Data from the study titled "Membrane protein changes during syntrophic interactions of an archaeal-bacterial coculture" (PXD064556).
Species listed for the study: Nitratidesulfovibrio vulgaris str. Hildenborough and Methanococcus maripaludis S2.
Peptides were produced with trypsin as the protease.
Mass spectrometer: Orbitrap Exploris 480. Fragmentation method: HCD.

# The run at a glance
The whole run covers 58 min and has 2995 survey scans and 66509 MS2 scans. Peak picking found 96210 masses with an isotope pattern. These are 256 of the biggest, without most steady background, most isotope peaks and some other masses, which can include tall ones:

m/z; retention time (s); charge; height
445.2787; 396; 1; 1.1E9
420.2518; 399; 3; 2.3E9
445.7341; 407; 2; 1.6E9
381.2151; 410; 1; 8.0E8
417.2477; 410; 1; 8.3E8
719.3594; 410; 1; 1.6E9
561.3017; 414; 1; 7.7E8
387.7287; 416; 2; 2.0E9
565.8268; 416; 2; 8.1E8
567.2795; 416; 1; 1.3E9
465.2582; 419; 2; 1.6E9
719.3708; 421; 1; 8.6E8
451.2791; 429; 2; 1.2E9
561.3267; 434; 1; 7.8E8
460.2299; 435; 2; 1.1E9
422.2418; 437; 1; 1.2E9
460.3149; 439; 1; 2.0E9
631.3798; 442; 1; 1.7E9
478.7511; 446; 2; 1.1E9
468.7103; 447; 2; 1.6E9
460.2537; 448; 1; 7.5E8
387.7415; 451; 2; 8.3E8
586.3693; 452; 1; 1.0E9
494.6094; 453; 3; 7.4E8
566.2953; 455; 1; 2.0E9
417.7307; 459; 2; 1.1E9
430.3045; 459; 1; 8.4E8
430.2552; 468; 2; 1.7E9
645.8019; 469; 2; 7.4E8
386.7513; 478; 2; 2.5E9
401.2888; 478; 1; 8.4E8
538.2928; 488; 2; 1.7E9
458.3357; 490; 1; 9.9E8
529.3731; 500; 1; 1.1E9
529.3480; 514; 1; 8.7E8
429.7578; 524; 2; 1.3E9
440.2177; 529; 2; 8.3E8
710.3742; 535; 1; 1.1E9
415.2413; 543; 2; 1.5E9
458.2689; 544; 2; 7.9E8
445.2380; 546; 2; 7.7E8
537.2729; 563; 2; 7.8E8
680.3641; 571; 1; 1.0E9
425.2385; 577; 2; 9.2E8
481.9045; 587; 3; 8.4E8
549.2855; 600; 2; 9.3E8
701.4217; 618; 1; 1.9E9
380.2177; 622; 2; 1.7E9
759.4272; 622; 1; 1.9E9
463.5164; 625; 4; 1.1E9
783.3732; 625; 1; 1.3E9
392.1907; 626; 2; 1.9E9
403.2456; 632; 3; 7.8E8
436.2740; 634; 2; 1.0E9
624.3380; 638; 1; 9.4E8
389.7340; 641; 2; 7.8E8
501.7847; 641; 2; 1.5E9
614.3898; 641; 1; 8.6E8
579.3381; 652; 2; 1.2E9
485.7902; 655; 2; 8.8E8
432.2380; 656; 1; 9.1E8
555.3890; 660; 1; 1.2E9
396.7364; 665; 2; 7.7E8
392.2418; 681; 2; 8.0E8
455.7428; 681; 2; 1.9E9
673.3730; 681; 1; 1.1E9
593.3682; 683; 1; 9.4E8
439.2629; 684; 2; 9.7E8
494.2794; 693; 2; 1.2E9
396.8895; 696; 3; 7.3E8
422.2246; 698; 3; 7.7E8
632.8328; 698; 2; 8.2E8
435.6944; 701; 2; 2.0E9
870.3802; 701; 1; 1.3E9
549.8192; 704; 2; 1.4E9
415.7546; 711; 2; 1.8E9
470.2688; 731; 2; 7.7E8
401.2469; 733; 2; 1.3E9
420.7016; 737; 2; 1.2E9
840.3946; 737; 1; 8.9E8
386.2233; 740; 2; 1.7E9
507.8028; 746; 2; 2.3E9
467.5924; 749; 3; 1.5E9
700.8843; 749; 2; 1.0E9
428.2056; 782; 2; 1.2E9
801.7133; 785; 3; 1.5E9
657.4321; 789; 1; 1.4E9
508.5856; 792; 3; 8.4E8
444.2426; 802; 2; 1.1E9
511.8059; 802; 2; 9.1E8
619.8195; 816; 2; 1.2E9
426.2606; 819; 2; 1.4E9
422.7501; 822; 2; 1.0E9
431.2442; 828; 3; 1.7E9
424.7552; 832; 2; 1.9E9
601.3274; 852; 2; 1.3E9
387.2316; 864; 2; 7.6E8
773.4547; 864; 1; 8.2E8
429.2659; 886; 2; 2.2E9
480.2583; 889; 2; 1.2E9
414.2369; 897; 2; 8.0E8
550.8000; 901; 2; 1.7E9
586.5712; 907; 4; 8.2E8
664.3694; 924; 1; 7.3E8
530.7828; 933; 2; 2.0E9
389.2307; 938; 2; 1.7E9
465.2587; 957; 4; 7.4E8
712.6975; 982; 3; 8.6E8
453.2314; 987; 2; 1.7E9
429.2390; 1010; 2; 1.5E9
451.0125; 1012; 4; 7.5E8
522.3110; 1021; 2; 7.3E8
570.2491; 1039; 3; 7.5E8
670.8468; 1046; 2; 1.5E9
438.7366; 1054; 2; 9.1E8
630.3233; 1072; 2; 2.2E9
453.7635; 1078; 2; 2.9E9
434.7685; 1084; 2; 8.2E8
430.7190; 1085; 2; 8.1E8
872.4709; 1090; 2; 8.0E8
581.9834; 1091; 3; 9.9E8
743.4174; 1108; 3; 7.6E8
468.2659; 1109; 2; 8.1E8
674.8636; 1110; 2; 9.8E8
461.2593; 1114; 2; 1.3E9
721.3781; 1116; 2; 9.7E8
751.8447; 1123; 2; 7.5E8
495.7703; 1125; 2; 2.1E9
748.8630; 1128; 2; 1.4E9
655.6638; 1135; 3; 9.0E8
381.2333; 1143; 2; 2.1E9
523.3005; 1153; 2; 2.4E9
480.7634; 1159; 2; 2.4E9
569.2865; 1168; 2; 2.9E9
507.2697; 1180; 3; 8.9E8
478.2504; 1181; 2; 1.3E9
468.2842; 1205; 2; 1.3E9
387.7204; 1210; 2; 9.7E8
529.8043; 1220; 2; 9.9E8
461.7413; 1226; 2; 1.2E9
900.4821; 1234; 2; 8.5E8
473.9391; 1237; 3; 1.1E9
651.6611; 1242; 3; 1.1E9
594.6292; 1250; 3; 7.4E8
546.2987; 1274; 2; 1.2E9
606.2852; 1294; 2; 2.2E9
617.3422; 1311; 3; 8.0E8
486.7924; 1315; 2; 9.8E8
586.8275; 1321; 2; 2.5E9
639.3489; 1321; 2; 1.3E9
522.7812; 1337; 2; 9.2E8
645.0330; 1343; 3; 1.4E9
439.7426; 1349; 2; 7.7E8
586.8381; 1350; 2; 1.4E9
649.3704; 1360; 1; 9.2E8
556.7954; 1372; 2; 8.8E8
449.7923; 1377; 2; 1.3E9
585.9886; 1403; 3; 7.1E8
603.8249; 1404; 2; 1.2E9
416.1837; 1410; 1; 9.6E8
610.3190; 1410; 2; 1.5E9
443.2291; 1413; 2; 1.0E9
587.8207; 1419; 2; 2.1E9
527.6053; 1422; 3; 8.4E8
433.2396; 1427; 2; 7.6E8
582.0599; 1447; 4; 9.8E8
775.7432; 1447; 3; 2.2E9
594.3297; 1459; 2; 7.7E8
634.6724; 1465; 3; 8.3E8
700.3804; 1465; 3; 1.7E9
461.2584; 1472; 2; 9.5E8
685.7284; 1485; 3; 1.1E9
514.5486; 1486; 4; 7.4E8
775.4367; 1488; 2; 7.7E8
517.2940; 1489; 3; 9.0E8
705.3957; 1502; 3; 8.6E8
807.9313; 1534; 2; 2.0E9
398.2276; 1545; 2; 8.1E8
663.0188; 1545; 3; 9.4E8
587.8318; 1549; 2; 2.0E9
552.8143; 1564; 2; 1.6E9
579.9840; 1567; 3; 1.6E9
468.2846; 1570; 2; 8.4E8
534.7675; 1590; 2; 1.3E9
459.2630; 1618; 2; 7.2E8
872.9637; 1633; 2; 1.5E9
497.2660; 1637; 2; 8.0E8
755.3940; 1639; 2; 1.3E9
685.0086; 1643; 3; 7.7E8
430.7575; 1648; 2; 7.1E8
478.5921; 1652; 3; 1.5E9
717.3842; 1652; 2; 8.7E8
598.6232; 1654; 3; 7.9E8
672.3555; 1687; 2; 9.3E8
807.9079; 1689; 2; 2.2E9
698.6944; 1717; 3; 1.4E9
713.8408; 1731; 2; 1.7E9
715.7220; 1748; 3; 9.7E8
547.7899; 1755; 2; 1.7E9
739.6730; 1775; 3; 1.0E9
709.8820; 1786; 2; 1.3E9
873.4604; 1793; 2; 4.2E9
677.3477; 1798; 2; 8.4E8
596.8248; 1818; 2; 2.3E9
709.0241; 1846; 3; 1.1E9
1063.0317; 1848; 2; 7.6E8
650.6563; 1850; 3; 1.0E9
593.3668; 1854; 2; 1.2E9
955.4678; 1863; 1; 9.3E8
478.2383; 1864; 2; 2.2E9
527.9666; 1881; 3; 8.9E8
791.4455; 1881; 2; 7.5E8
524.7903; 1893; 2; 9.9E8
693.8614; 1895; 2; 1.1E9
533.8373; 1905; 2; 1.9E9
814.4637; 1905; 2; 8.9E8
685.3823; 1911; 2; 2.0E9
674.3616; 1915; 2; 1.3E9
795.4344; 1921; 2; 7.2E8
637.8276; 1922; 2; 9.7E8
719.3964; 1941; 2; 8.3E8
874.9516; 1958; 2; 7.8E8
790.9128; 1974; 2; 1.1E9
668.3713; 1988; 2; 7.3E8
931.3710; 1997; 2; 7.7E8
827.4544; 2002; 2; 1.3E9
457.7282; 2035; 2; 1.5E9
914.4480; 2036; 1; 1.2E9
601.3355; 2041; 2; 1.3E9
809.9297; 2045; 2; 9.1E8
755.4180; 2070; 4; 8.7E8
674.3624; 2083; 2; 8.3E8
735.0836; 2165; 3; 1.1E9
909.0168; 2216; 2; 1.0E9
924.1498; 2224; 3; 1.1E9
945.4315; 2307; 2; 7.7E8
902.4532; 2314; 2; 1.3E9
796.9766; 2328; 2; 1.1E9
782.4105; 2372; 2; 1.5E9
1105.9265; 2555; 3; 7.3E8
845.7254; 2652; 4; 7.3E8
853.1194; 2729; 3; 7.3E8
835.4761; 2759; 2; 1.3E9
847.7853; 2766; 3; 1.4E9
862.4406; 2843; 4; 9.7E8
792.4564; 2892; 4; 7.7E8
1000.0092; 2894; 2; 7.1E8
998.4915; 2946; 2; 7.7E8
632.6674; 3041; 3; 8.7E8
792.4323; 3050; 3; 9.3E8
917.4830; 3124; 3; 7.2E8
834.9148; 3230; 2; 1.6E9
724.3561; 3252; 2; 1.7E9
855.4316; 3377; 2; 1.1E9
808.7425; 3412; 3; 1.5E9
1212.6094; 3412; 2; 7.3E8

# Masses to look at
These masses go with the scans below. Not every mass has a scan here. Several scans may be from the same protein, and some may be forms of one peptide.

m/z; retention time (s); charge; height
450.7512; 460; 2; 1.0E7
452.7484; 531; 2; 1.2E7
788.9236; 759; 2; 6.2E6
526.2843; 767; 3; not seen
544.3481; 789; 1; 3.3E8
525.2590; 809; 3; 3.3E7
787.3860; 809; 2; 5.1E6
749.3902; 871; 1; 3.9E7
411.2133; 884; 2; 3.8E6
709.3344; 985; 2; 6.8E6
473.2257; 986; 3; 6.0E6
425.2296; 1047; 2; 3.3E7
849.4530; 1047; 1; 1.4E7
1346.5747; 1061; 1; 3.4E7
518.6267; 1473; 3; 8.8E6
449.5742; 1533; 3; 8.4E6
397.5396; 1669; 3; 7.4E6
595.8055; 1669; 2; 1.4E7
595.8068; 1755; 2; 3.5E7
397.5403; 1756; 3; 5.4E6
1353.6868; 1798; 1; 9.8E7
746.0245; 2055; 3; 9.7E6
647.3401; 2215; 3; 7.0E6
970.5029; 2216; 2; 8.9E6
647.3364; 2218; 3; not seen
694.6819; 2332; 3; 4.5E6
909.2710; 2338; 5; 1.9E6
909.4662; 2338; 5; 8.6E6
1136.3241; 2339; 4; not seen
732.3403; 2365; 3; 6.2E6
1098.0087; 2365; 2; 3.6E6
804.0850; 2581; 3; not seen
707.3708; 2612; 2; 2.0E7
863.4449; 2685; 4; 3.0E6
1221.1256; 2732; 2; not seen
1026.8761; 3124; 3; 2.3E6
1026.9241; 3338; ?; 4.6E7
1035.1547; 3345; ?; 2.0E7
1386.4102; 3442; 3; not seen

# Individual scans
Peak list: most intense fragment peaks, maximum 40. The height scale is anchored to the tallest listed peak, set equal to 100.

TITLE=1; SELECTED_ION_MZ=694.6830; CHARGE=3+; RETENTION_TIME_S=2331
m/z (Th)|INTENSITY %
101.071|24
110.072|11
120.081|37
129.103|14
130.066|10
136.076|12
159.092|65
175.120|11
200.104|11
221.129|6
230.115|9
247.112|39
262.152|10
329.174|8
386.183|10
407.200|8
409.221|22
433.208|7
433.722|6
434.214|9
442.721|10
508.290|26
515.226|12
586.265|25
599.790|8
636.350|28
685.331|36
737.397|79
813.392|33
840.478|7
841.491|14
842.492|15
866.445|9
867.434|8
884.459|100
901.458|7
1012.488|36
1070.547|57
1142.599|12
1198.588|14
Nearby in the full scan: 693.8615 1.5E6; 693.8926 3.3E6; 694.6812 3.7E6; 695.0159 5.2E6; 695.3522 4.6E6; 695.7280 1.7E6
Assigned peaks: 175.120 is y1, 262.152 is y2, 409.221 is y3, 508.290 is y4, 636.350 is y5, 737.397 is y6, 884.459 is y7, 1070.547 is y8, 386.183 is b3, 515.226 is b4, 586.265 is b5, 685.331 is b6, 813.392 is b7, 407.200 is b7 2+, 442.721 is b8 2+, 1012.488 is b9, 599.790 is b10 2+, 867.434 is y7-NH3, 221.129 is a2, 200.104 is internal QA, 230.115 is internal TQ, 101.071 is immonium Q, 110.072 is immonium H, 120.081 is immonium F, 159.092 is immonium W
Plausible peptides:
  TFHEAVQAQWFTQVFSR (99%)
From: Isethionate sulfite-lyase (iseG, Q727N1, Nitratidesulfovibrio vulgaris)

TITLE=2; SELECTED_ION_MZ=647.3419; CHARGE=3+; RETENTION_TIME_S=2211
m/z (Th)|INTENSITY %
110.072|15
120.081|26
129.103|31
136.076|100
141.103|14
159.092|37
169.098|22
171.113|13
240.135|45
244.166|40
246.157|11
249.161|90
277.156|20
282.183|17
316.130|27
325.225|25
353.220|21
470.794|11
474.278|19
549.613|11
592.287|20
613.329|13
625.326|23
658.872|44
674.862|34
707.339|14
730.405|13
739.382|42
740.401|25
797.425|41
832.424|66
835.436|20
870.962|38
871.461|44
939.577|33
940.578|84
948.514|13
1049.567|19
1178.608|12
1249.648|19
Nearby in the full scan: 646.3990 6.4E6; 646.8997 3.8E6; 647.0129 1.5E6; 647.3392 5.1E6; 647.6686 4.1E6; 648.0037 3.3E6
Assigned peaks: 244.166 is y2, 707.339 is y7, 835.436 is y8, 948.514 is y9, 1049.567 is y10, 1178.608 is y11, 1249.648 is y12, 625.326 is y12 2+, 674.862 is y13 2+, 739.382 is y14 2+, 832.424 is y15 2+, 277.156 is b2, 129.103 is y1-H2O, 249.161 is a2, 171.113 is internal VA, 316.130 is internal WE, 120.081 is immonium F, 136.076 is immonium Y, 159.092 is immonium W
Plausible peptides:
  YLWEVAETIKDGSGFPK (90%)
From: Isethionate sulfite-lyase (iseG, Q727N1, Nitratidesulfovibrio vulgaris)
Looks chimeric with: APALPLALAPVMK (2+), giving 169.098 is b2, 240.135 is b3, 353.220 is b4, 474.278 is y4, 939.577 is y9

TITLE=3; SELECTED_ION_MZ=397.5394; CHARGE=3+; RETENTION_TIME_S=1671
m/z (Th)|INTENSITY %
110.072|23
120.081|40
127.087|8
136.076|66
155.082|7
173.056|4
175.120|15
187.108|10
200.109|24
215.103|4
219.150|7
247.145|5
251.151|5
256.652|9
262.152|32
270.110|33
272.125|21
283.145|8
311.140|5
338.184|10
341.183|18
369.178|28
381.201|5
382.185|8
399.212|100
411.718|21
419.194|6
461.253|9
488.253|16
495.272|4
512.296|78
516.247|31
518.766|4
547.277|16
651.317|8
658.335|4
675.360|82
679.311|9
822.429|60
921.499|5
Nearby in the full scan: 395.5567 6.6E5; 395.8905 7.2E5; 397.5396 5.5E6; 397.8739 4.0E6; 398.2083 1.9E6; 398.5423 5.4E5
Assigned peaks: 175.120 is y1, 262.152 is y2, 399.212 is y3, 200.109 is y3 2+, 512.296 is y4, 256.652 is y4 2+, 679.311 is b6, 381.201 is y3-H2O, 382.185 is y3-NH3, 495.272 is y4-NH3, 651.317 is a6, 251.151 is internal IH, 338.184 is internal IHS, 110.072 is immonium H, 120.081 is immonium F
Plausible peptides:
  MDIFTAIHSR (90%)
From: Nitroreductase family protein (DVU_2422, Q729C9, Nitratidesulfovibrio vulgaris)

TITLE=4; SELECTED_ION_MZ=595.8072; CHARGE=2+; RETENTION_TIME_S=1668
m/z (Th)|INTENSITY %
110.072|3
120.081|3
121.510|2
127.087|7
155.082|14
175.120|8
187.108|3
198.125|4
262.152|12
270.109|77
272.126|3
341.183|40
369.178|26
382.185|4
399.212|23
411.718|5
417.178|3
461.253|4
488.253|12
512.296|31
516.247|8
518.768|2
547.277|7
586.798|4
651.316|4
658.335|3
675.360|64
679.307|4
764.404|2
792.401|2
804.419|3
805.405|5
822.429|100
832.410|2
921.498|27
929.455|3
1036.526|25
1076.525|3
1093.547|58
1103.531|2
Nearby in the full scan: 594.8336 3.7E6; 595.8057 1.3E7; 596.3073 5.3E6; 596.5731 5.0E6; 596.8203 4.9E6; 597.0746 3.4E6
The same neutral mass as scan 3, in a different charge state and at about the same time. The peaks in common include that scan's y1, y2, y3 and y4.
Assigned peaks: 175.120 is y1, 262.152 is y2, 399.212 is y3, 512.296 is y4, 792.401 is b7, 929.455 is b8, 382.185 is y3-NH3, 764.404 is a7, 586.798 is precursor-H2O 2+, 110.072 is immonium H, 120.081 is immonium F
Plausible peptides:
  MDIFTAIHSR (90%)
From: Nitroreductase family protein (DVU_2422, Q729C9, Nitratidesulfovibrio vulgaris)

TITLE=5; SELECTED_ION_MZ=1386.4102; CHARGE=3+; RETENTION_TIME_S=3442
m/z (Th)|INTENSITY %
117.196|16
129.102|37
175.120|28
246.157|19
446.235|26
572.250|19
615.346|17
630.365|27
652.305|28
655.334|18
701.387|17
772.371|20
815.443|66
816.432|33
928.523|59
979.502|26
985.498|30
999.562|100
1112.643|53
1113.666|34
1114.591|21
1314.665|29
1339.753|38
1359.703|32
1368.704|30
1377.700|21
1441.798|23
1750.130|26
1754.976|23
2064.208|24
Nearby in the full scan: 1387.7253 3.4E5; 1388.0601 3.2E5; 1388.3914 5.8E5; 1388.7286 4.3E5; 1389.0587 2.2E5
Assigned peaks: no ion series assigned
Plausible peptides: none found

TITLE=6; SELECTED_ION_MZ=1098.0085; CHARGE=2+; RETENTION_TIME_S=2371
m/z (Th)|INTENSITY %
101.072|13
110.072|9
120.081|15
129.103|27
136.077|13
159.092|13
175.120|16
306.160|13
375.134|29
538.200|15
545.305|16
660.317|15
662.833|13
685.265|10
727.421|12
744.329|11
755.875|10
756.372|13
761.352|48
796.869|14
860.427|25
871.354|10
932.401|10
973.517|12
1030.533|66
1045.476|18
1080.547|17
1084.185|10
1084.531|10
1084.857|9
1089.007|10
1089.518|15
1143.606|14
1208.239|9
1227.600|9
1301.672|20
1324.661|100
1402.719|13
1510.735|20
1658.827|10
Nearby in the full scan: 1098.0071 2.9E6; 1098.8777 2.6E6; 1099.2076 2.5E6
Assigned peaks: 175.120 is y1, 545.305 is y5, 1080.547 is y9, 1227.600 is y10, 1324.661 is y11, 662.833 is y11 2+, 1510.735 is y12, 755.875 is y12 2+, 375.134 is b3, 538.200 is b4, 685.265 is b5, 871.354 is b6, 1089.007 is precursor-H2O 2+, 101.072 is immonium Q, 120.081 is immonium F, 136.077 is immonium Y, 159.092 is immonium W, 756.372 is y12 2+ isotope
Plausible peptides:
  MDQYFWPFYEKDLAEGR (99%)
From: Isethionate sulfite-lyase (iseG, Q727N1, Nitratidesulfovibrio vulgaris)

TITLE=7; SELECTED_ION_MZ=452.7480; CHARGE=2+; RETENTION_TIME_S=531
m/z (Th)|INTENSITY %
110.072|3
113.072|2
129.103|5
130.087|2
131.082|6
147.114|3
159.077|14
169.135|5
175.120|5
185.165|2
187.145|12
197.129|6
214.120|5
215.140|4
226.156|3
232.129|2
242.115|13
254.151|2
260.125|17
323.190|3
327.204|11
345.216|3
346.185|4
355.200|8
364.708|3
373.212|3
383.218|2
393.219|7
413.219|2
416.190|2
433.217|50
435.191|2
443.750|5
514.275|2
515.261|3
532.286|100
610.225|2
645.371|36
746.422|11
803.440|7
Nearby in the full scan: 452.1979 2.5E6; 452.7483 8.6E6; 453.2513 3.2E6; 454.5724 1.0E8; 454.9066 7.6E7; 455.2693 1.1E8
Assigned peaks: 175.120 is y1, 346.185 is y3, 433.217 is y4, 532.286 is y5, 645.371 is y6, 323.190 is y6 2+, 746.422 is y7, 803.440 is y8, 159.077 is b2, 260.125 is b3, 373.212 is b4, 416.190 is y4-NH3, 514.275 is y5-H2O, 515.261 is y5-NH3, 364.708 is y7-H2O 2+, 393.219 is y8-H2O 2+, 242.115 is b3-H2O, 355.200 is b4-H2O, 131.082 is a2, 232.129 is a3, 345.216 is a4, 187.145 is internal TI-CO, 197.129 is internal TI-H2O, 215.140 is internal TI
Plausible peptides:
  TGTIVSNGR (99%)
From: Isethionate sulfite-lyase (iseG, Q727N1, Nitratidesulfovibrio vulgaris)

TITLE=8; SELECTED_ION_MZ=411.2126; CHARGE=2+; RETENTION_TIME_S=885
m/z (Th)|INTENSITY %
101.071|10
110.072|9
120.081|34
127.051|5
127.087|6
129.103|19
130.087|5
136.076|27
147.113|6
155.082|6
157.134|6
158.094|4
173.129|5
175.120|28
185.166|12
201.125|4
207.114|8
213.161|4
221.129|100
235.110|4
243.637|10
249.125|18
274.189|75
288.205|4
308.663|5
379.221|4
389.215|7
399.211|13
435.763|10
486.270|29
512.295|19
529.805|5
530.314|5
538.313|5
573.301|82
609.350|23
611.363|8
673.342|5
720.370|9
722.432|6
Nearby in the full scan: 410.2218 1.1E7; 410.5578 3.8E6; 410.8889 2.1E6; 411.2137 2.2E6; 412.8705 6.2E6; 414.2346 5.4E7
Assigned peaks: 175.120 is y1, 274.189 is y2, 389.215 is y3, 486.270 is y4, 243.637 is y4 2+, 573.301 is y5, 720.370 is y6, 249.125 is b2, 158.094 is y1-NH3, 221.129 is a2, 207.114 is internal FS-CO, 235.110 is internal FS, 120.081 is immonium F
Plausible peptides:
  TFSPDVR (99%)
From: Peptidase, M20/M25/M40 family (DVU_2568, Q728N5, Nitratidesulfovibrio vulgaris)

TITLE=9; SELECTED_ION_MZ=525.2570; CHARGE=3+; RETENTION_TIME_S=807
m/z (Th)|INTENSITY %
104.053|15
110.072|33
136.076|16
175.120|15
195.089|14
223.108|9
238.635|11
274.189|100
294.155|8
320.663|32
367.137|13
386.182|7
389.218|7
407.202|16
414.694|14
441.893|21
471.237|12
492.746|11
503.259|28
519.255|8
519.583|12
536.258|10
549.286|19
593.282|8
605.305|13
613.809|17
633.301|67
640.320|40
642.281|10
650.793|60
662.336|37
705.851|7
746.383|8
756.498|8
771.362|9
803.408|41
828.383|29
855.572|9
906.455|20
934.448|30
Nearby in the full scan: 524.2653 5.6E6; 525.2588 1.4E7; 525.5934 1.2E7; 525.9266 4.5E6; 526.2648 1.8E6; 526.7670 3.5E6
Assigned peaks: 175.120 is y1, 274.189 is y2, 389.218 is y3, 503.259 is y4, 640.320 is y5, 320.663 is y5 2+, 771.362 is y6, 386.182 is y6 2+, 828.383 is y7, 414.694 is y7 2+, 471.237 is y8 2+, 407.202 is b3, 633.301 is b5, 746.383 is b6, 803.408 is b7, 934.448 is b8, 536.258 is b9 2+, 593.282 is b10 2+, 650.793 is b11 2+, 642.281 is b11-NH3 2+, 605.305 is a5, 906.455 is a8, 519.255 is precursor-H2O 3+, 519.583 is precursor-NH3 3+, 367.137 is internal HND, 104.053 is immonium M, 110.072 is immonium H, 136.076 is immonium Y
Plausible peptides:
  RYSPELGMHNDVR (99%)
From: Isethionate sulfite-lyase (iseG, Q727N1, Nitratidesulfovibrio vulgaris)

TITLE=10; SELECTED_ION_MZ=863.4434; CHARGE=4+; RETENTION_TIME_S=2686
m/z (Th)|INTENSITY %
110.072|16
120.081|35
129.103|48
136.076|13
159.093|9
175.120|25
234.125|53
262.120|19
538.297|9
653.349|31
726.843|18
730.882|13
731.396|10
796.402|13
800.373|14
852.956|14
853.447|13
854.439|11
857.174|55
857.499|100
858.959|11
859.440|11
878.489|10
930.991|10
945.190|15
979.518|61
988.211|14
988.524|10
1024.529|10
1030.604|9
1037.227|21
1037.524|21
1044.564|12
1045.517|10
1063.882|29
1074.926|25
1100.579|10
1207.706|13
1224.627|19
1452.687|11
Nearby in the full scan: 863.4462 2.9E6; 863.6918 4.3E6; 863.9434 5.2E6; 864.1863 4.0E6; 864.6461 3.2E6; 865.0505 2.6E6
Assigned peaks: no ion series assigned
Plausible peptides: unknown

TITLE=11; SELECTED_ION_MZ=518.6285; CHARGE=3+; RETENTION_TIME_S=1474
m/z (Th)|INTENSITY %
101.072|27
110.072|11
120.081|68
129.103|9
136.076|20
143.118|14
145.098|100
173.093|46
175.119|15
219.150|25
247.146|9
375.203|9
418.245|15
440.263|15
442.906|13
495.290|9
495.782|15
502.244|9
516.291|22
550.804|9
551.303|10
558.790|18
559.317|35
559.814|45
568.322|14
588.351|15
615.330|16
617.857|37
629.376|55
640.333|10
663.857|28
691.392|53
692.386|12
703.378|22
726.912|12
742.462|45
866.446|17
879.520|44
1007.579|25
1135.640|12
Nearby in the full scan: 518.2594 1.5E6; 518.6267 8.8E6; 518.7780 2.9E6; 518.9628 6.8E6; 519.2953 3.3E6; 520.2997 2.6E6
Assigned peaks: 175.119 is y1, 516.291 is y4, 629.376 is y5, 742.462 is y6, 879.520 is y7, 440.263 is y7 2+, 1007.579 is y8, 1135.640 is y9, 568.322 is y9 2+, 617.857 is y10 2+, 691.392 is y11 2+, 726.912 is y12 2+, 173.093 is b2, 495.782 is y8-NH3 2+, 559.814 is y9-NH3 2+, 145.098 is a2, 219.150 is internal FV-CO, 247.146 is internal FV, 375.203 is internal FVQ, 101.072 is immonium Q, 110.072 is immonium H, 120.081 is immonium F
Plausible peptides:
  TAFVQQHIINNLR (99%)
From: Isethionate sulfite-lyase (iseG, Q727N1, Nitratidesulfovibrio vulgaris)
Looks chimeric with: GLYDAVVSGR (2+), giving 418.245 is y4, 588.351 is y6, 703.378 is y7, 866.446 is y8

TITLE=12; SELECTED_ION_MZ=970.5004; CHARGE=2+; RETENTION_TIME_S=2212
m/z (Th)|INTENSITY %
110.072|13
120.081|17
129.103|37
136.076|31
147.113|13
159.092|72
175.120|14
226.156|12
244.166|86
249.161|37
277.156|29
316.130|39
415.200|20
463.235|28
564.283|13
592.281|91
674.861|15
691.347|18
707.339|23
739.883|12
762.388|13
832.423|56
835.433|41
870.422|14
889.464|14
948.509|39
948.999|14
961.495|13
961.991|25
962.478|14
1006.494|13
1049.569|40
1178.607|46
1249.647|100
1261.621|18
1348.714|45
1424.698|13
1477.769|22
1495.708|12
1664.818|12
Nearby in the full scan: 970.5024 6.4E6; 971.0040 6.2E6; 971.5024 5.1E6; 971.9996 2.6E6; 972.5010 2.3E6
Same neutral mass as scan 2, in a different charge state and at about the same time. Recurring here: that scan's y7, y8, y9, y10, y11, y12, y13 2+ and y15 2+.
Assigned peaks: 147.113 is y1, 244.166 is y2, 707.339 is y7, 835.433 is y8, 948.509 is y9, 1049.569 is y10, 1178.607 is y11, 1249.647 is y12, 1348.714 is y13, 674.861 is y13 2+, 1477.769 is y14, 832.423 is y15 2+, 277.156 is b2, 463.235 is b3, 592.281 is b4, 691.347 is b5, 762.388 is b6, 129.103 is y1-H2O, 226.156 is y2-H2O, 249.161 is a2, 564.283 is a4, 961.495 is precursor-H2O 2+, 961.991 is precursor-NH3 2+, 316.130 is internal WE, 415.200 is internal WEV, 120.081 is immonium F, 136.076 is immonium Y, 159.092 is immonium W
Plausible peptides:
  YLWEVAETIKDGSGFPK (99%)
From: Isethionate sulfite-lyase (iseG, Q727N1, Nitratidesulfovibrio vulgaris)

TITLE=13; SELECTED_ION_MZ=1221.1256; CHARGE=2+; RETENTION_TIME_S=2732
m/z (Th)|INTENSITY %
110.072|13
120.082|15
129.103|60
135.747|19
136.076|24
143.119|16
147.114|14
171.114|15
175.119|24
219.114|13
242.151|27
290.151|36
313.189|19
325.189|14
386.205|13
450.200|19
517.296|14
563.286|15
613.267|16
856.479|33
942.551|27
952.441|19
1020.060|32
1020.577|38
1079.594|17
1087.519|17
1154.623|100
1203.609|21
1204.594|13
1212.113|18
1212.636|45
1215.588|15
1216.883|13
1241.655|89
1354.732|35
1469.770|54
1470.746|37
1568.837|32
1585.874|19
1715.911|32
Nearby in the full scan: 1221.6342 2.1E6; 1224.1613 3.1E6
Assigned peaks: 175.119 is y1, 942.551 is y8, 1154.623 is y10, 1241.655 is y11, 1354.732 is y12, 1469.770 is y13, 1568.837 is y14, 1715.911 is y15, 242.151 is b3, 563.286 is b6, 1087.519 is b10, 1212.113 is precursor-H2O 2+, 120.082 is immonium F, 136.076 is immonium Y
Plausible peptides:
  IAGYSAYFVDLSPDLQNDLIAR (90%)
From: Isethionate sulfite-lyase (iseG, Q727N1, Nitratidesulfovibrio vulgaris)

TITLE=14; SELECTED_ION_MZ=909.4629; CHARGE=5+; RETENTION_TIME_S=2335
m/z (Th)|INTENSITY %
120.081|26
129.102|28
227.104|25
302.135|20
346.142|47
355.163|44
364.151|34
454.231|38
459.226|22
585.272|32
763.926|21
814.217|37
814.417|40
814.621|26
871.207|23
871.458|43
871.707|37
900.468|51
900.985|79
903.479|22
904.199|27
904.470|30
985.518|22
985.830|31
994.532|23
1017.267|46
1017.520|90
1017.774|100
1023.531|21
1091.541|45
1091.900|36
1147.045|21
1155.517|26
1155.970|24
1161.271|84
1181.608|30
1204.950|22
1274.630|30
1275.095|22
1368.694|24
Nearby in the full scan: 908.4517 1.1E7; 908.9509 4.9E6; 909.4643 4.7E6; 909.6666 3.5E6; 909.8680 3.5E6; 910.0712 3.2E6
Assigned peaks: 1274.630 is y21 2+, 1161.271 is y30 3+, 1204.950 is y31 3+, 364.151 is b3, 346.142 is b3-H2O, 459.226 is b4-H2O, 120.081 is immonium F
Plausible peptides:
  EFSLPEQVMPLGFIVIGHPAQELKPQDRYDESKIHHNGW picked at isotope +1 (35%)
  EFSLPEQVMPLGFIVIGHPAQELKPQDRYDESKIHHN[Deamidated]GW (15%)
  EFSLPEQ[Deamidated]VMPLGFIVIGHPAQELKPQDRYDESKIHHNGW (5%)
From: Nitroreductase family protein (DVU_2422, Q729C9, Nitratidesulfovibrio vulgaris), if the peptide is right

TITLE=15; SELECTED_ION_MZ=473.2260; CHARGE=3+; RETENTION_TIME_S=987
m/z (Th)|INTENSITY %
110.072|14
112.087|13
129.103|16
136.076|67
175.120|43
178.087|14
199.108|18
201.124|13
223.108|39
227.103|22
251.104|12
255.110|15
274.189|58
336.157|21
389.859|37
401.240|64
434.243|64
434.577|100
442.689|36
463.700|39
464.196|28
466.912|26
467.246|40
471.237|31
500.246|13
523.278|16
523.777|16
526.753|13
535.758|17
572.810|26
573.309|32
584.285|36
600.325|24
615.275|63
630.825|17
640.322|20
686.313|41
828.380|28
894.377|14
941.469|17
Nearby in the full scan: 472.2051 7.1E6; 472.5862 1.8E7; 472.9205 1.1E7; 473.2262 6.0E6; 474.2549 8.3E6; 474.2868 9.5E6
Compared with scan 9, the neutral mass is about 156.09 Da lighter. Shared peaks include scan 9's y1, y2, y5, y7 and y8 2+. Moved by the same mass: scan 9's b3 to 251.104 (b2 here).
Assigned peaks: 175.120 is y1, 274.189 is y2, 640.322 is y5, 828.380 is y7, 941.469 is y8, 471.237 is y8 2+, 535.758 is y9 2+, 584.285 is y10 2+, 389.859 is y10 3+, 251.104 is b2, 526.753 is y9-H2O 2+, 223.108 is a2, 110.072 is immonium H, 112.087 is immonium R-NH3, 136.076 is immonium Y
Plausible peptides:
  YSPELGMHNDVR (99%)
From: Isethionate sulfite-lyase (iseG, Q727N1, Nitratidesulfovibrio vulgaris)

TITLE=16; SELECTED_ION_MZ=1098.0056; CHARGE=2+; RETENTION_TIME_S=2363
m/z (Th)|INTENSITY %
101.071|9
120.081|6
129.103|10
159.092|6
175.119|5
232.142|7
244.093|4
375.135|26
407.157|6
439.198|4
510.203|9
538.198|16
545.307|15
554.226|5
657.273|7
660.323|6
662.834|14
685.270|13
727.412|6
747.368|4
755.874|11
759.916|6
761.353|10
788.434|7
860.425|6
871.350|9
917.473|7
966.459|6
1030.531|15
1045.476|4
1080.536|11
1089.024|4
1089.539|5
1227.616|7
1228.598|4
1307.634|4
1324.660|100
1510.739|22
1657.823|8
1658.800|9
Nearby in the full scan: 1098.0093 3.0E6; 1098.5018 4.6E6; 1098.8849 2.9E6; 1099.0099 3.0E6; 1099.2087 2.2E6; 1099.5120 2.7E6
The same precursor as scan 6 and at about the same time. Shared peaks include that scan's y1, y5, y9, y10, y11, y11 2+, y12 and y12 2+.
Assigned peaks: 175.119 is y1, 232.142 is y2, 545.307 is y5, 788.434 is y7, 917.473 is y8, 1080.536 is y9, 1227.616 is y10, 1324.660 is y11, 662.834 is y11 2+, 1510.739 is y12, 755.874 is y12 2+, 1657.823 is y13, 375.135 is b3, 538.198 is b4, 685.270 is b5, 871.350 is b6, 1307.634 is y11-NH3, 747.368 is y12-NH3 2+, 966.459 is y15-NH3 2+, 510.203 is a4, 657.273 is a5, 244.093 is internal DQ, 407.157 is internal DQY, 439.198 is internal QYF, 554.226 is internal DQYF, 101.071 is immonium Q, 120.081 is immonium F, 159.092 is immonium W
Plausible peptides:
  MDQYFWPFYEKDLAEGR (99%)
From: Isethionate sulfite-lyase (iseG, Q727N1, Nitratidesulfovibrio vulgaris)
Looks chimeric with: THFATADMGISGANFAVAETGTIGLVTNEGNAR (3+), giving 761.353 is y7, 860.425 is y8, 1030.531 is y10, 1045.476 is b10

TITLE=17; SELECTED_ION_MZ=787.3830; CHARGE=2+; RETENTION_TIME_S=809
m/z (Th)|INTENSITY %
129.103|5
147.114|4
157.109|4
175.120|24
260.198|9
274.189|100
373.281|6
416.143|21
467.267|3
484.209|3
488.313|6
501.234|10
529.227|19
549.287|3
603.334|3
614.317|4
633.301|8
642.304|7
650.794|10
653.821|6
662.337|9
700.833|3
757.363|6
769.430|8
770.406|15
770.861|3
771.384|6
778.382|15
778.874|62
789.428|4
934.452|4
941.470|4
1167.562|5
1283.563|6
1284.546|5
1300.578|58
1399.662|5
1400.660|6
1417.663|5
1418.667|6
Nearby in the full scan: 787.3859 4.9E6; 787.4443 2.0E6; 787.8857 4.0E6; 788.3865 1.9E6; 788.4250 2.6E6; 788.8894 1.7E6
The same neutral mass as scan 9, in a different charge state and at about the same time. Recurring here: scan 9's b5, b8, b11 2+, y1 and y2.
Assigned peaks: 175.120 is y1, 274.189 is y2, 941.470 is y8, 1167.562 is y10, 1417.663 is y12, 633.301 is b5, 934.452 is b8, 1300.578 is b11, 650.794 is b11 2+, 1399.662 is b12, 157.109 is y1-H2O, 1283.563 is b11-NH3, 778.382 is precursor-H2O 2+, 778.874 is precursor-NH3 2+, 1400.660 is b12 isotope, 1418.667 is y12 isotope
Plausible peptides:
  RYSPELGMHNDVR (99%)
From: Isethionate sulfite-lyase (iseG, Q727N1, Nitratidesulfovibrio vulgaris)

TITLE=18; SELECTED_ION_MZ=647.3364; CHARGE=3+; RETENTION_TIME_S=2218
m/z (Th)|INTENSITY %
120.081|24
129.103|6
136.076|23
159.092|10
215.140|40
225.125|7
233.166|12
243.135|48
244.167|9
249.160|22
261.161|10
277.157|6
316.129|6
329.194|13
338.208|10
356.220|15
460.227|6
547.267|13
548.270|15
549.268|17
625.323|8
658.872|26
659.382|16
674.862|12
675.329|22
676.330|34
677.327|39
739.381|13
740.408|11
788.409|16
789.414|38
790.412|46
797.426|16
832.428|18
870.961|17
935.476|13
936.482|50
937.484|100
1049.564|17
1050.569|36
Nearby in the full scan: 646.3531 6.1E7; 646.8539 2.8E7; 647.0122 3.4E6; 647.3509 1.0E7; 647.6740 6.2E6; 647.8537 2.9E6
The same neutral mass as scan 12, in a different charge state and at about the same time. Shared peaks include that scan's b2, y2, y10, y13 2+ and y15 2+.
Assigned peaks: 244.167 is y2, 1049.564 is y10, 625.323 is y12 2+, 674.862 is y13 2+, 739.381 is y14 2+, 832.428 is y15 2+, 277.157 is b2, 129.103 is y1-H2O, 249.160 is a2, 120.081 is immonium F, 136.076 is immonium Y, 159.092 is immonium W
Plausible peptides:
  YLWEVAETIKDGSGFPK (90%)
From: Isethionate sulfite-lyase (iseG, Q727N1, Nitratidesulfovibrio vulgaris)
Looks chimeric with: ELIFLQSMGPR (2+), giving 243.135 is b2, 329.194 is y3, 356.220 is b3, 547.267 is y5, 675.329 is y6, 788.409 is y7, 935.476 is y8

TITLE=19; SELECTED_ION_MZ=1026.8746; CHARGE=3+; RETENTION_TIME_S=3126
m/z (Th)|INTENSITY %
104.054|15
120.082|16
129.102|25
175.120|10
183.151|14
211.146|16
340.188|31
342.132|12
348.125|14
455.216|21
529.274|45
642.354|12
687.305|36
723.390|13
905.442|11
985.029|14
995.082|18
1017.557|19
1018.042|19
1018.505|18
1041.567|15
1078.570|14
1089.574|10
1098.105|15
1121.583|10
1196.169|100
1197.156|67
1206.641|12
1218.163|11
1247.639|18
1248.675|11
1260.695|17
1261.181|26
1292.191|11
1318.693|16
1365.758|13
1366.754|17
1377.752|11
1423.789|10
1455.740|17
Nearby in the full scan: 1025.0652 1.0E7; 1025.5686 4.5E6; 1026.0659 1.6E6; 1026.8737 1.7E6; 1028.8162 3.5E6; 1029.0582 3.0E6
Assigned peaks: 175.120 is y1, 529.274 is y5, 642.354 is y6, 1089.574 is y10, 1247.639 is y12, 1318.693 is y13, 1455.740 is y14, 985.029 is y19 2+, 1041.567 is y20 2+, 1098.105 is y21 2+, 1196.169 is y23 2+, 1260.695 is y24 2+, 1365.758 is y26 2+, 348.125 is b3, 687.305 is b6, 183.151 is internal PL-CO, 211.146 is internal PL, 340.188 is internal PLE, 455.216 is internal DPLE, 104.054 is immonium M
Plausible peptides:
  MTDPLEPVILTIGELHAGTAYNVIPGEAR picked at isotope +1 (90%)
From: Peptidase, M20/M25/M40 family (DVU_2568, Q728N5, Nitratidesulfovibrio vulgaris)

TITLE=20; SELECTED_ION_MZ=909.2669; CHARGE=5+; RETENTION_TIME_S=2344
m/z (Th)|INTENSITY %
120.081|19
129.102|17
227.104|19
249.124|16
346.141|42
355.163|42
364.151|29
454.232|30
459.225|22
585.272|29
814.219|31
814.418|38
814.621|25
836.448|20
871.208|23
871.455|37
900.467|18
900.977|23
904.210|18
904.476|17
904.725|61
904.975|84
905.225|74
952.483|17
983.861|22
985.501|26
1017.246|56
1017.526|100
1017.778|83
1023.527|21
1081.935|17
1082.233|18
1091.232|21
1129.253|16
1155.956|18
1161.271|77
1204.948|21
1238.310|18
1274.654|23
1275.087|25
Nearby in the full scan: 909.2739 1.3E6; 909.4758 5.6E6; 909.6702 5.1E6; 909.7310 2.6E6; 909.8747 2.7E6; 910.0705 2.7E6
Assigned peaks: 1274.654 is y21 2+, 952.483 is y24 3+, 985.501 is y25 3+, 1091.232 is y28 3+, 1161.271 is y30 3+, 1204.948 is y31 3+, 364.151 is b3, 346.141 is b3-H2O, 459.225 is b4-H2O, 249.124 is a2, 355.163 is internal PEQ, 454.232 is internal PEQV, 585.272 is internal PEQVM, 120.081 is immonium F
Plausible peptides:
  EFSLPEQVMPLGFIVIGHPAQELKPQDRYDESKIHHNGW (60%)
From: Nitroreductase family protein (DVU_2422, Q729C9, Nitratidesulfovibrio vulgaris), if the peptide is right

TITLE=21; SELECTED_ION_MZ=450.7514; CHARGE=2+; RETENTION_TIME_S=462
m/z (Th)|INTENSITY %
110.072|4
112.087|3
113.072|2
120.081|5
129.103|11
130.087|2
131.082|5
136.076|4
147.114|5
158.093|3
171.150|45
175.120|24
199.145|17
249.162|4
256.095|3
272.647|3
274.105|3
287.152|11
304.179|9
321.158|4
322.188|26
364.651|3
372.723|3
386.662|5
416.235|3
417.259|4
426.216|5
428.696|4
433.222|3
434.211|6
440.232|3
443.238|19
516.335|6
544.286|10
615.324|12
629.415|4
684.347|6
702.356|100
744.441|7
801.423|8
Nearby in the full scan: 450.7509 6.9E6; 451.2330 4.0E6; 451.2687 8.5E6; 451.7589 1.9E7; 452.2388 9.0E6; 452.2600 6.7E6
Assigned peaks: 175.120 is y1, 443.238 is y4, 544.286 is y5, 272.647 is y5 2+, 615.324 is y6, 702.356 is y7, 801.423 is y8, 199.145 is b2, 158.093 is y1-NH3, 426.216 is y4-NH3, 684.347 is y7-H2O, 171.150 is a2, 112.087 is immonium R-NH3
Plausible peptides:
  VVSATPNGR (99%)
From: Isethionate sulfite-lyase (iseG, Q727N1, Nitratidesulfovibrio vulgaris)

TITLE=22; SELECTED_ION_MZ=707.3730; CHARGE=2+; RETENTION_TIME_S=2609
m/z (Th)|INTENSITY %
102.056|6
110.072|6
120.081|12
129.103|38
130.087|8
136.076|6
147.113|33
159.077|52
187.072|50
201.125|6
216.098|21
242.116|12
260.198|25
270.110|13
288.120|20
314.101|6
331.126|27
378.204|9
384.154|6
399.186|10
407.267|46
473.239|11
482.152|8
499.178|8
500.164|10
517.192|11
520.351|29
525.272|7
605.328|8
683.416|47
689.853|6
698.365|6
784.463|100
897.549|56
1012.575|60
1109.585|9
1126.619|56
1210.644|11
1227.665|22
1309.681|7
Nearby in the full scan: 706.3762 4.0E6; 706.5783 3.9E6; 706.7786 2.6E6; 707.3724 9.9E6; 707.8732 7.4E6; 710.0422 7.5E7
Assigned peaks: 147.113 is y1, 260.198 is y2, 407.267 is y3, 520.351 is y4, 683.416 is y5, 784.463 is y6, 897.549 is y7, 1012.575 is y8, 1126.619 is y9, 1227.665 is y10, 187.072 is b2, 288.120 is b3, 517.192 is b5, 129.103 is y1-H2O, 130.087 is y1-NH3, 1109.585 is y9-NH3, 1210.644 is y10-NH3, 605.328 is y10-H2O 2+, 270.110 is b3-H2O, 384.154 is b4-H2O, 499.178 is b5-H2O, 500.164 is b5-NH3, 159.077 is a2, 698.365 is precursor-H2O 2+, 216.098 is internal TN, 331.126 is internal TND, 378.204 is internal LTY, 525.272 is internal TYLF, 120.081 is immonium F, 136.076 is immonium Y
Plausible peptides:
  DATNDLTYLFLK (99%)
From: Isethionate sulfite-lyase (iseG, Q727N1, Nitratidesulfovibrio vulgaris)

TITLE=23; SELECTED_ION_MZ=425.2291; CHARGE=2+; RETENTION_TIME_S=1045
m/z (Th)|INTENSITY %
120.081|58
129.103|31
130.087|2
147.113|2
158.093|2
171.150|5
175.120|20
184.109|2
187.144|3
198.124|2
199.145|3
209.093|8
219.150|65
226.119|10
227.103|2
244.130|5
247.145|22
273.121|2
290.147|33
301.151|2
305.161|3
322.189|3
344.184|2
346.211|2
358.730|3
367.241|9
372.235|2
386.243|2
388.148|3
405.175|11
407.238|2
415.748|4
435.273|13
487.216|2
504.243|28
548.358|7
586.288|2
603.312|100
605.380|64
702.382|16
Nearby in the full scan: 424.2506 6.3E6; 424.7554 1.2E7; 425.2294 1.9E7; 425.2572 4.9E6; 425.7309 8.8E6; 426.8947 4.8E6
Assigned peaks: 175.120 is y1, 290.147 is y2, 405.175 is y3, 504.243 is y4, 603.312 is y5, 702.382 is y6, 247.145 is b2, 346.211 is b3, 158.093 is y1-NH3, 273.121 is y2-NH3, 388.148 is y3-NH3, 487.216 is y4-NH3, 586.288 is y5-NH3, 219.150 is a2, 171.150 is internal VV-CO, 199.145 is internal VV, 120.081 is immonium F
Plausible peptides:
  FVVVDDR (99%)
From: Nitroreductase family protein (DVU_2422, Q729C9, Nitratidesulfovibrio vulgaris)
Looks chimeric with: DKGIIFR (2+), giving 244.130 is b2, 301.151 is b3, 322.189 is y2, 435.273 is y3, 548.358 is y4, 605.380 is y5

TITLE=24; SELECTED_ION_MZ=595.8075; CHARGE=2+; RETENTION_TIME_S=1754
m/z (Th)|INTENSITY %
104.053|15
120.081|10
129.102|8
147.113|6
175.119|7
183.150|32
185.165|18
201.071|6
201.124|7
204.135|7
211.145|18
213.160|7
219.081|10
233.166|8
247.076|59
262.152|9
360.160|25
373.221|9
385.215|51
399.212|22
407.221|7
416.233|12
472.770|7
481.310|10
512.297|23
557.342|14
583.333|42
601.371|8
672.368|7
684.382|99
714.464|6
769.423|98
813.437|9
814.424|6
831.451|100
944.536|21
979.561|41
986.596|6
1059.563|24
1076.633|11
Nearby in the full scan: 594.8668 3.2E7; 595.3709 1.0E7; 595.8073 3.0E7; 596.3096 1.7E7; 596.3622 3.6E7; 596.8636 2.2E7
The same precursor as scan 4. Shared peaks include that scan's y1, y2, y3 and y4.
Assigned peaks: 175.119 is y1, 262.152 is y2, 399.212 is y3, 512.297 is y4, 583.333 is y5, 684.382 is y6, 831.451 is y7, 416.233 is y7 2+, 944.536 is y8, 472.770 is y8 2+, 1059.563 is y9, 247.076 is b2, 360.160 is b3, 813.437 is y7-H2O, 814.424 is y7-NH3, 407.221 is y7-H2O 2+, 219.081 is a2, 104.053 is immonium M, 120.081 is immonium F
Plausible peptides:
  MDIFTAIHSR (99%)
From: Nitroreductase family protein (DVU_2422, Q729C9, Nitratidesulfovibrio vulgaris)
Looks chimeric with: LVPLPDAIPTR (2+), giving 213.160 is b2, 373.221 is y3, 557.342 is y5, 672.368 is y6, 769.423 is y7, 979.561 is y9

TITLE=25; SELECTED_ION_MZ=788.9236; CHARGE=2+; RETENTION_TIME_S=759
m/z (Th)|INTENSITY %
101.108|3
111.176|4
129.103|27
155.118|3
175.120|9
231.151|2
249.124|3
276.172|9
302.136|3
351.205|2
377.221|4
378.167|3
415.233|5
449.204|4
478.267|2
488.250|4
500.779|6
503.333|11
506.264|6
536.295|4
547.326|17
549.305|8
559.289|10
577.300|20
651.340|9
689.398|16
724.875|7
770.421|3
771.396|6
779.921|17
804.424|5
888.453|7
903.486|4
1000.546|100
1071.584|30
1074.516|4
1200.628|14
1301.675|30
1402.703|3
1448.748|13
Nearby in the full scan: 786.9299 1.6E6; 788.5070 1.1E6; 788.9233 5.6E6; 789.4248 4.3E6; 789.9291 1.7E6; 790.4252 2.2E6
Assigned peaks: 175.120 is y1, 503.333 is y4, 689.398 is y6, 804.424 is y7, 903.486 is y8, 1000.546 is y9, 500.779 is y9 2+, 1071.584 is y10, 536.295 is y10 2+, 1200.628 is y11, 1301.675 is y12, 651.340 is y12 2+, 1448.748 is y13, 724.875 is y13 2+, 276.172 is b2, 377.221 is b3, 506.264 is b4, 577.300 is b5, 888.453 is b8, 1074.516 is b10, 488.250 is b4-H2O, 559.289 is b5-H2O, 101.108 is a1, 478.267 is a4, 549.305 is a5, 779.921 is precursor-H2O 2+, 249.124 is internal FT, 302.136 is internal TEA, 378.167 is internal FTE, 449.204 is internal FTEA
Plausible peptides:
  KFTEAPVDADTVKR (99%)
From: Nitroreductase family protein (DVU_2422, Q729C9, Nitratidesulfovibrio vulgaris)

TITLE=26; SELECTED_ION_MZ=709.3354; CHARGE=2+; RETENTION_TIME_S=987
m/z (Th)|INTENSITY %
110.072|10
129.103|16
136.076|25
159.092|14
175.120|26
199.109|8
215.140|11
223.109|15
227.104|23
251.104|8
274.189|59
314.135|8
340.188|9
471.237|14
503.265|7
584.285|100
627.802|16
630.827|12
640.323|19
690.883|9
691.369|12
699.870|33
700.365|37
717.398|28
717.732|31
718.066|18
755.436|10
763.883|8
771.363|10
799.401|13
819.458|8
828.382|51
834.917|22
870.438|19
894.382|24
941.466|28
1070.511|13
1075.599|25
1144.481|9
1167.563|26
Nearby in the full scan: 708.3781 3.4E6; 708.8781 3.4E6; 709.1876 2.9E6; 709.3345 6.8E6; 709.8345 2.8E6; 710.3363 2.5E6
The same neutral mass as scan 15, in a different charge state and at about the same time. The peaks in common include scan 15's b2, y1, y2, y5, y7, y8, y8 2+ and y10 2+.
Assigned peaks: 175.120 is y1, 274.189 is y2, 503.265 is y4, 640.323 is y5, 771.363 is y6, 828.382 is y7, 941.466 is y8, 471.237 is y8 2+, 1070.511 is y9, 1167.563 is y10, 584.285 is y10 2+, 627.802 is y11 2+, 251.104 is b2, 1144.481 is b10, 223.109 is a2, 199.109 is internal PE-CO, 227.104 is internal PE, 314.135 is internal SPE, 340.188 is internal PEL, 110.072 is immonium H, 136.076 is immonium Y
Plausible peptides:
  YSPELGMHNDVR (99%)
From: Isethionate sulfite-lyase (iseG, Q727N1, Nitratidesulfovibrio vulgaris)

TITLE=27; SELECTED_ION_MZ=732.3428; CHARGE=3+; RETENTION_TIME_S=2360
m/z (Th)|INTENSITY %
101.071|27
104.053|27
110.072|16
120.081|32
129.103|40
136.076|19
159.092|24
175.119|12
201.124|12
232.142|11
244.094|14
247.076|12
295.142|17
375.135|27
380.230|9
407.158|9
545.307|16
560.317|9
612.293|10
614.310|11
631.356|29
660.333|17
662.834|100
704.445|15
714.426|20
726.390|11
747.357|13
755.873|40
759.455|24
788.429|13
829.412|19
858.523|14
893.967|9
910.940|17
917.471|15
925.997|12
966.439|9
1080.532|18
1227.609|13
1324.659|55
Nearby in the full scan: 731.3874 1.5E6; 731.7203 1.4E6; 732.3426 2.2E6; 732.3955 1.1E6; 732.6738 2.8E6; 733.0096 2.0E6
The same neutral mass as scan 6, at another charge and at about the same time. The peaks in common include that scan's b3, y1, y5, y9, y10, y11, y11 2+ and y12 2+.
Assigned peaks: 175.119 is y1, 232.142 is y2, 545.307 is y5, 660.333 is y6, 788.429 is y7, 917.471 is y8, 1080.532 is y9, 1227.609 is y10, 614.310 is y10 2+, 1324.659 is y11, 662.834 is y11 2+, 755.873 is y12 2+, 829.412 is y13 2+, 910.940 is y14 2+, 247.076 is b2, 375.135 is b3, 747.357 is y12-NH3 2+, 244.094 is internal DQ, 407.158 is internal DQY, 101.071 is immonium Q, 104.053 is immonium M, 120.081 is immonium F, 136.076 is immonium Y, 159.092 is immonium W
Plausible peptides:
  MDQYFWPFYEKDLAEGR (99%)
From: Isethionate sulfite-lyase (iseG, Q727N1, Nitratidesulfovibrio vulgaris)

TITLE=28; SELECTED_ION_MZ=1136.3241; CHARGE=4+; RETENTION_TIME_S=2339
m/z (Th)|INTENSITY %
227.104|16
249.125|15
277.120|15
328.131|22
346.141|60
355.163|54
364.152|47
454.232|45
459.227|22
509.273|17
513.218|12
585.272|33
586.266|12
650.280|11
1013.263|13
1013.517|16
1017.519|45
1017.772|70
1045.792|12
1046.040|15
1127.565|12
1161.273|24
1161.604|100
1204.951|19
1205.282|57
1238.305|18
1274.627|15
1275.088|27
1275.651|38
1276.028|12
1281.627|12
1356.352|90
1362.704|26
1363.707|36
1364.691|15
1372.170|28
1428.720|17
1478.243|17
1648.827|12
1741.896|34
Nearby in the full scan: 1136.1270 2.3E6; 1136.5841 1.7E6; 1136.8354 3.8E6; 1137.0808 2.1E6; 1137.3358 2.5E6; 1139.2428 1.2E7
Assigned peaks: 513.218 is y4, 650.280 is y5, 1274.627 is y21 2+, 1161.273 is y30 3+, 1204.951 is y31 3+, 277.120 is b2, 364.152 is b3, 346.141 is b3-H2O, 459.227 is b4-H2O, 249.125 is a2, 355.163 is internal PEQ, 454.232 is internal PEQV, 585.272 is internal PEQVM, 1205.282 is y31 3+ isotope
Plausible peptides:
  EFSLPEQVMPLGFIVIGHPAQELKPQDRYDESKIHHNGW (60%)
From: Nitroreductase family protein (DVU_2422, Q729C9, Nitratidesulfovibrio vulgaris), if the peptide is right

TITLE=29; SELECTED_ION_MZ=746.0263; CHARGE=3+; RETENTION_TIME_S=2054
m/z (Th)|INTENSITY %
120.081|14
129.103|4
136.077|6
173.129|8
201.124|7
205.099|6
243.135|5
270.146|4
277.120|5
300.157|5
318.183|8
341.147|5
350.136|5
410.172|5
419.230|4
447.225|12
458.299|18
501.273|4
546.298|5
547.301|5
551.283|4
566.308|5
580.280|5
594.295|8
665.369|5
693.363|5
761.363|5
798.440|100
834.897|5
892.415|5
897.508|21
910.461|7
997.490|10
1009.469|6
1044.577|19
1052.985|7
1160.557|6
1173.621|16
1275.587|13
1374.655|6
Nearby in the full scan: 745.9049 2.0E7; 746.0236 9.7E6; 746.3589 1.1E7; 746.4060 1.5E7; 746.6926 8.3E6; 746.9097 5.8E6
Assigned peaks: no ion series assigned
Plausible peptides: no peptide assigned
A peptide near this m/z would explain some peaks: FGIEFVPNEPITK (2+), giving 205.099 is b2, 318.183 is b3, 447.225 is b4, 458.299 is y4, 594.295 is b5, 693.363 is b6, 798.440 is y7, 897.508 is y8, 1044.577 is y9, 1173.621 is y10

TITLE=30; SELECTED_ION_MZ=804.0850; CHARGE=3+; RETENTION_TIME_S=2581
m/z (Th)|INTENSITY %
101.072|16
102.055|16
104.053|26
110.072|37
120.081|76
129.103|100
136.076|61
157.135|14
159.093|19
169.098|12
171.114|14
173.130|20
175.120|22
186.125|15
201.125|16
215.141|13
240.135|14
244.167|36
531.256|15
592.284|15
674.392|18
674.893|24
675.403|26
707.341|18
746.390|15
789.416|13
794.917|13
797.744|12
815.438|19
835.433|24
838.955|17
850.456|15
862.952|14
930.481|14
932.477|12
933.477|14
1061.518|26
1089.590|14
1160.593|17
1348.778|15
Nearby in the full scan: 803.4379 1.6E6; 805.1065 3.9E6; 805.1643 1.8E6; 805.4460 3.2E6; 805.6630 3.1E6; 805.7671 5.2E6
Assigned peaks: 244.167 is y2, 707.341 is y7, 835.433 is y8, 746.390 is b6, 932.477 is b7, 1061.518 is b8, 531.256 is b8 2+, 1160.593 is b9, 129.103 is y1-H2O, 797.744 is precursor-H2O 3+, 592.284 is internal YLWE, 102.055 is immonium E, 120.081 is immonium F, 136.076 is immonium Y, 159.093 is immonium W, 933.477 is b7 isotope
Plausible peptides:
  SPERYLWEVAETIKDGSGFPK picked at isotope +1 (90%)
From: Isethionate sulfite-lyase (iseG, Q727N1, Nitratidesulfovibrio vulgaris)

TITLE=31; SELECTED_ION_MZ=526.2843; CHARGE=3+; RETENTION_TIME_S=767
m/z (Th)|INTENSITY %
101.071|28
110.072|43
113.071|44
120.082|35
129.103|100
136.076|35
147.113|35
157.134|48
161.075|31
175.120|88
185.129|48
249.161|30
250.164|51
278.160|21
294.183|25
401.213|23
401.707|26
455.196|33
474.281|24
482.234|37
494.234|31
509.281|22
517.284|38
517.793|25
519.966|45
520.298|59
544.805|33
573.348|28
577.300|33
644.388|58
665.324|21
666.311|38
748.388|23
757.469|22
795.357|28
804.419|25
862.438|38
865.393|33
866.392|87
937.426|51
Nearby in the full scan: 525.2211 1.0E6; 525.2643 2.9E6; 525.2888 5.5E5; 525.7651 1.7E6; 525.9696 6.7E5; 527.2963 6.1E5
Same neutral mass as scan 25, in a different charge state and at about the same time. Shared peaks include scan 25's b5, y1 and y7.
Assigned peaks: 175.120 is y1, 804.419 is y7, 577.300 is b5, 120.082 is immonium F
Plausible peptides:
  KFTEAPVDADTVKR (60%)
From: Nitroreductase family protein (DVU_2422, Q729C9, Nitratidesulfovibrio vulgaris), if the peptide is right

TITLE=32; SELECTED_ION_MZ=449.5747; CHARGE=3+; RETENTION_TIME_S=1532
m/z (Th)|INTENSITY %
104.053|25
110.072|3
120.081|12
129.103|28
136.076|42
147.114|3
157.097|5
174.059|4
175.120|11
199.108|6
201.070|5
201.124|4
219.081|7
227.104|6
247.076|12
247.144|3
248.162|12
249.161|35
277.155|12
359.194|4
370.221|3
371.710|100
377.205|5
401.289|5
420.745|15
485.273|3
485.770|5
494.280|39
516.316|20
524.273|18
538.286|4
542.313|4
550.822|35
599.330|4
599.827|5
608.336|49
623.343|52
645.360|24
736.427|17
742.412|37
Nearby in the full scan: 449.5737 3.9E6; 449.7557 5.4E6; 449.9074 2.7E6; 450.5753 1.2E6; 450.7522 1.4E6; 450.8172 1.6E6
Against scan 24, the neutral mass is about 156.10 Da heavier. Recurring here: that scan's b2 and y1. Moved by the same mass, divided by the ion's charge: scan 24's y7 2+ to 494.280 (y8 2+ here), y8 2+ to 550.822 (y9 2+ here).
Assigned peaks: 175.120 is y1, 370.221 is y6 2+, 420.745 is y7 2+, 494.280 is y8 2+, 550.822 is y9 2+, 608.336 is y10 2+, 247.076 is b2, 538.286 is y4-NH3, 485.273 is y8-H2O 2+, 485.770 is y8-NH3 2+, 542.313 is y9-NH3 2+, 599.330 is y10-H2O 2+, 599.827 is y10-NH3 2+, 219.081 is a2, 104.053 is immonium M, 110.072 is immonium H, 120.081 is immonium F
Plausible peptides:
  MDIFTAIHSRR (99%)
From: Nitroreductase family protein (DVU_2422, Q729C9, Nitratidesulfovibrio vulgaris)
Looks chimeric with: YLVFETK (2+), giving 147.114 is y1, 248.162 is y2, 277.155 is b2, 377.205 is y3, 524.273 is y4, 623.343 is y5, 736.427 is y6

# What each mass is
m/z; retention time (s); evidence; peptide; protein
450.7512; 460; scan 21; VVSATPNGR; iseG
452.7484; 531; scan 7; TGTIVSNGR; iseG
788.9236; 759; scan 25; KFTEAPVDADTVKR; Nitroreductase family protein (Q729C9)
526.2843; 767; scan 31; KFTEAPVDADTVKR (uncertain); Nitroreductase family protein (Q729C9), if the peptide is right
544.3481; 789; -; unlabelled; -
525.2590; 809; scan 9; RYSPELGMHNDVR; iseG
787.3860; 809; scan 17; RYSPELGMHNDVR; iseG
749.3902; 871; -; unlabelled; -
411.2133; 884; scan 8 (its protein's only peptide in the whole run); TFSPDVR; Peptidase, M20/M25/M40 family (Q728N5) (rests on one peptide)
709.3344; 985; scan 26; YSPELGMHNDVR; iseG
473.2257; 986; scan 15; YSPELGMHNDVR; iseG
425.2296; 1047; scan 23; FVVVDDR; Nitroreductase family protein (Q729C9)
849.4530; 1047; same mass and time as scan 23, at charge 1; FVVVDDR; Nitroreductase family protein (Q729C9)
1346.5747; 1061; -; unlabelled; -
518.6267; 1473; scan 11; TAFVQQHIINNLR; iseG
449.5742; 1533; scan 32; MDIFTAIHSRR; Nitroreductase family protein (Q729C9)
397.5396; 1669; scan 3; MDIFTAIHSR; Nitroreductase family protein (Q729C9)
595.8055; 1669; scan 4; MDIFTAIHSR; Nitroreductase family protein (Q729C9)
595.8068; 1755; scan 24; MDIFTAIHSR; Nitroreductase family protein (Q729C9)
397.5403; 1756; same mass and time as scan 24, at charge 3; MDIFTAIHSR; Nitroreductase family protein (Q729C9)
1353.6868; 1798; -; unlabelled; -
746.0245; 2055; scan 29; unlabelled; -
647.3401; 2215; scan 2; YLWEVAETIKDGSGFPK; iseG
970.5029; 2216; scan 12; YLWEVAETIKDGSGFPK; iseG
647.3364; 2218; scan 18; YLWEVAETIKDGSGFPK; iseG
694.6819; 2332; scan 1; TFHEAVQAQWFTQVFSR; iseG
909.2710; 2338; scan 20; EFSLPEQVMPLGFIVIGHPAQELKPQDRYDESKIHHNGW (uncertain); Nitroreductase family protein (Q729C9), if the peptide is right
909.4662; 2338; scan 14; EFSLPEQVMPLGFIVIGHPAQELKPQDRYDESKIHHNGW picked at isotope +1 (only a guess); Nitroreductase family protein (Q729C9), if the peptide is right
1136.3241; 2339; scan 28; EFSLPEQVMPLGFIVIGHPAQELKPQDRYDESKIHHNGW (uncertain); Nitroreductase family protein (Q729C9), if the peptide is right
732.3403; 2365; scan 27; MDQYFWPFYEKDLAEGR; iseG
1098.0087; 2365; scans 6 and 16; MDQYFWPFYEKDLAEGR; iseG
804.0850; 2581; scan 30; SPERYLWEVAETIKDGSGFPK picked at isotope +1; iseG
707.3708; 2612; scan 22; DATNDLTYLFLK; iseG
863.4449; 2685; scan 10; unlabelled; -
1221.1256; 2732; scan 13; IAGYSAYFVDLSPDLQNDLIAR; iseG
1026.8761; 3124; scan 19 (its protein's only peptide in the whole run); MTDPLEPVILTIGELHAGTAYNVIPGEAR picked at isotope +1; Peptidase, M20/M25/M40 family (Q728N5) (rests on one peptide)
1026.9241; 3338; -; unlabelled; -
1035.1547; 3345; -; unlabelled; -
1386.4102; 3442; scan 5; unlabelled; -

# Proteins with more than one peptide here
- Scans 1, 2, 6, 7, 9, 11, 12, 13, 15, 16, 17, 18, 21, 22, 26, 27 and 30: 11 peptides of Isethionate sulfite-lyase (iseG, Q727N1, Nitratidesulfovibrio vulgaris). These scans cover residues 287-303, 308-333, 386-397, 417-437, 537-549, 664-676, 689-697 and 801-822 of its 828 residues.
- Scans 3, 4, 23, 24, 25 and 32: 4 peptides of Nitroreductase family protein (DVU_2422, Q729C9, Nitratidesulfovibrio vulgaris). These scans cover residues 1-11, 15-28 and 47-53 of its 169 residues. Scans 14, 20, 28 and 31 may belong here too.
- Scans 8 and 19: 2 peptides of Peptidase, M20/M25/M40 family (DVU_2568, Q728N5, Nitratidesulfovibrio vulgaris). These scans cover residues 245-273 and 280-286 of its 412 residues.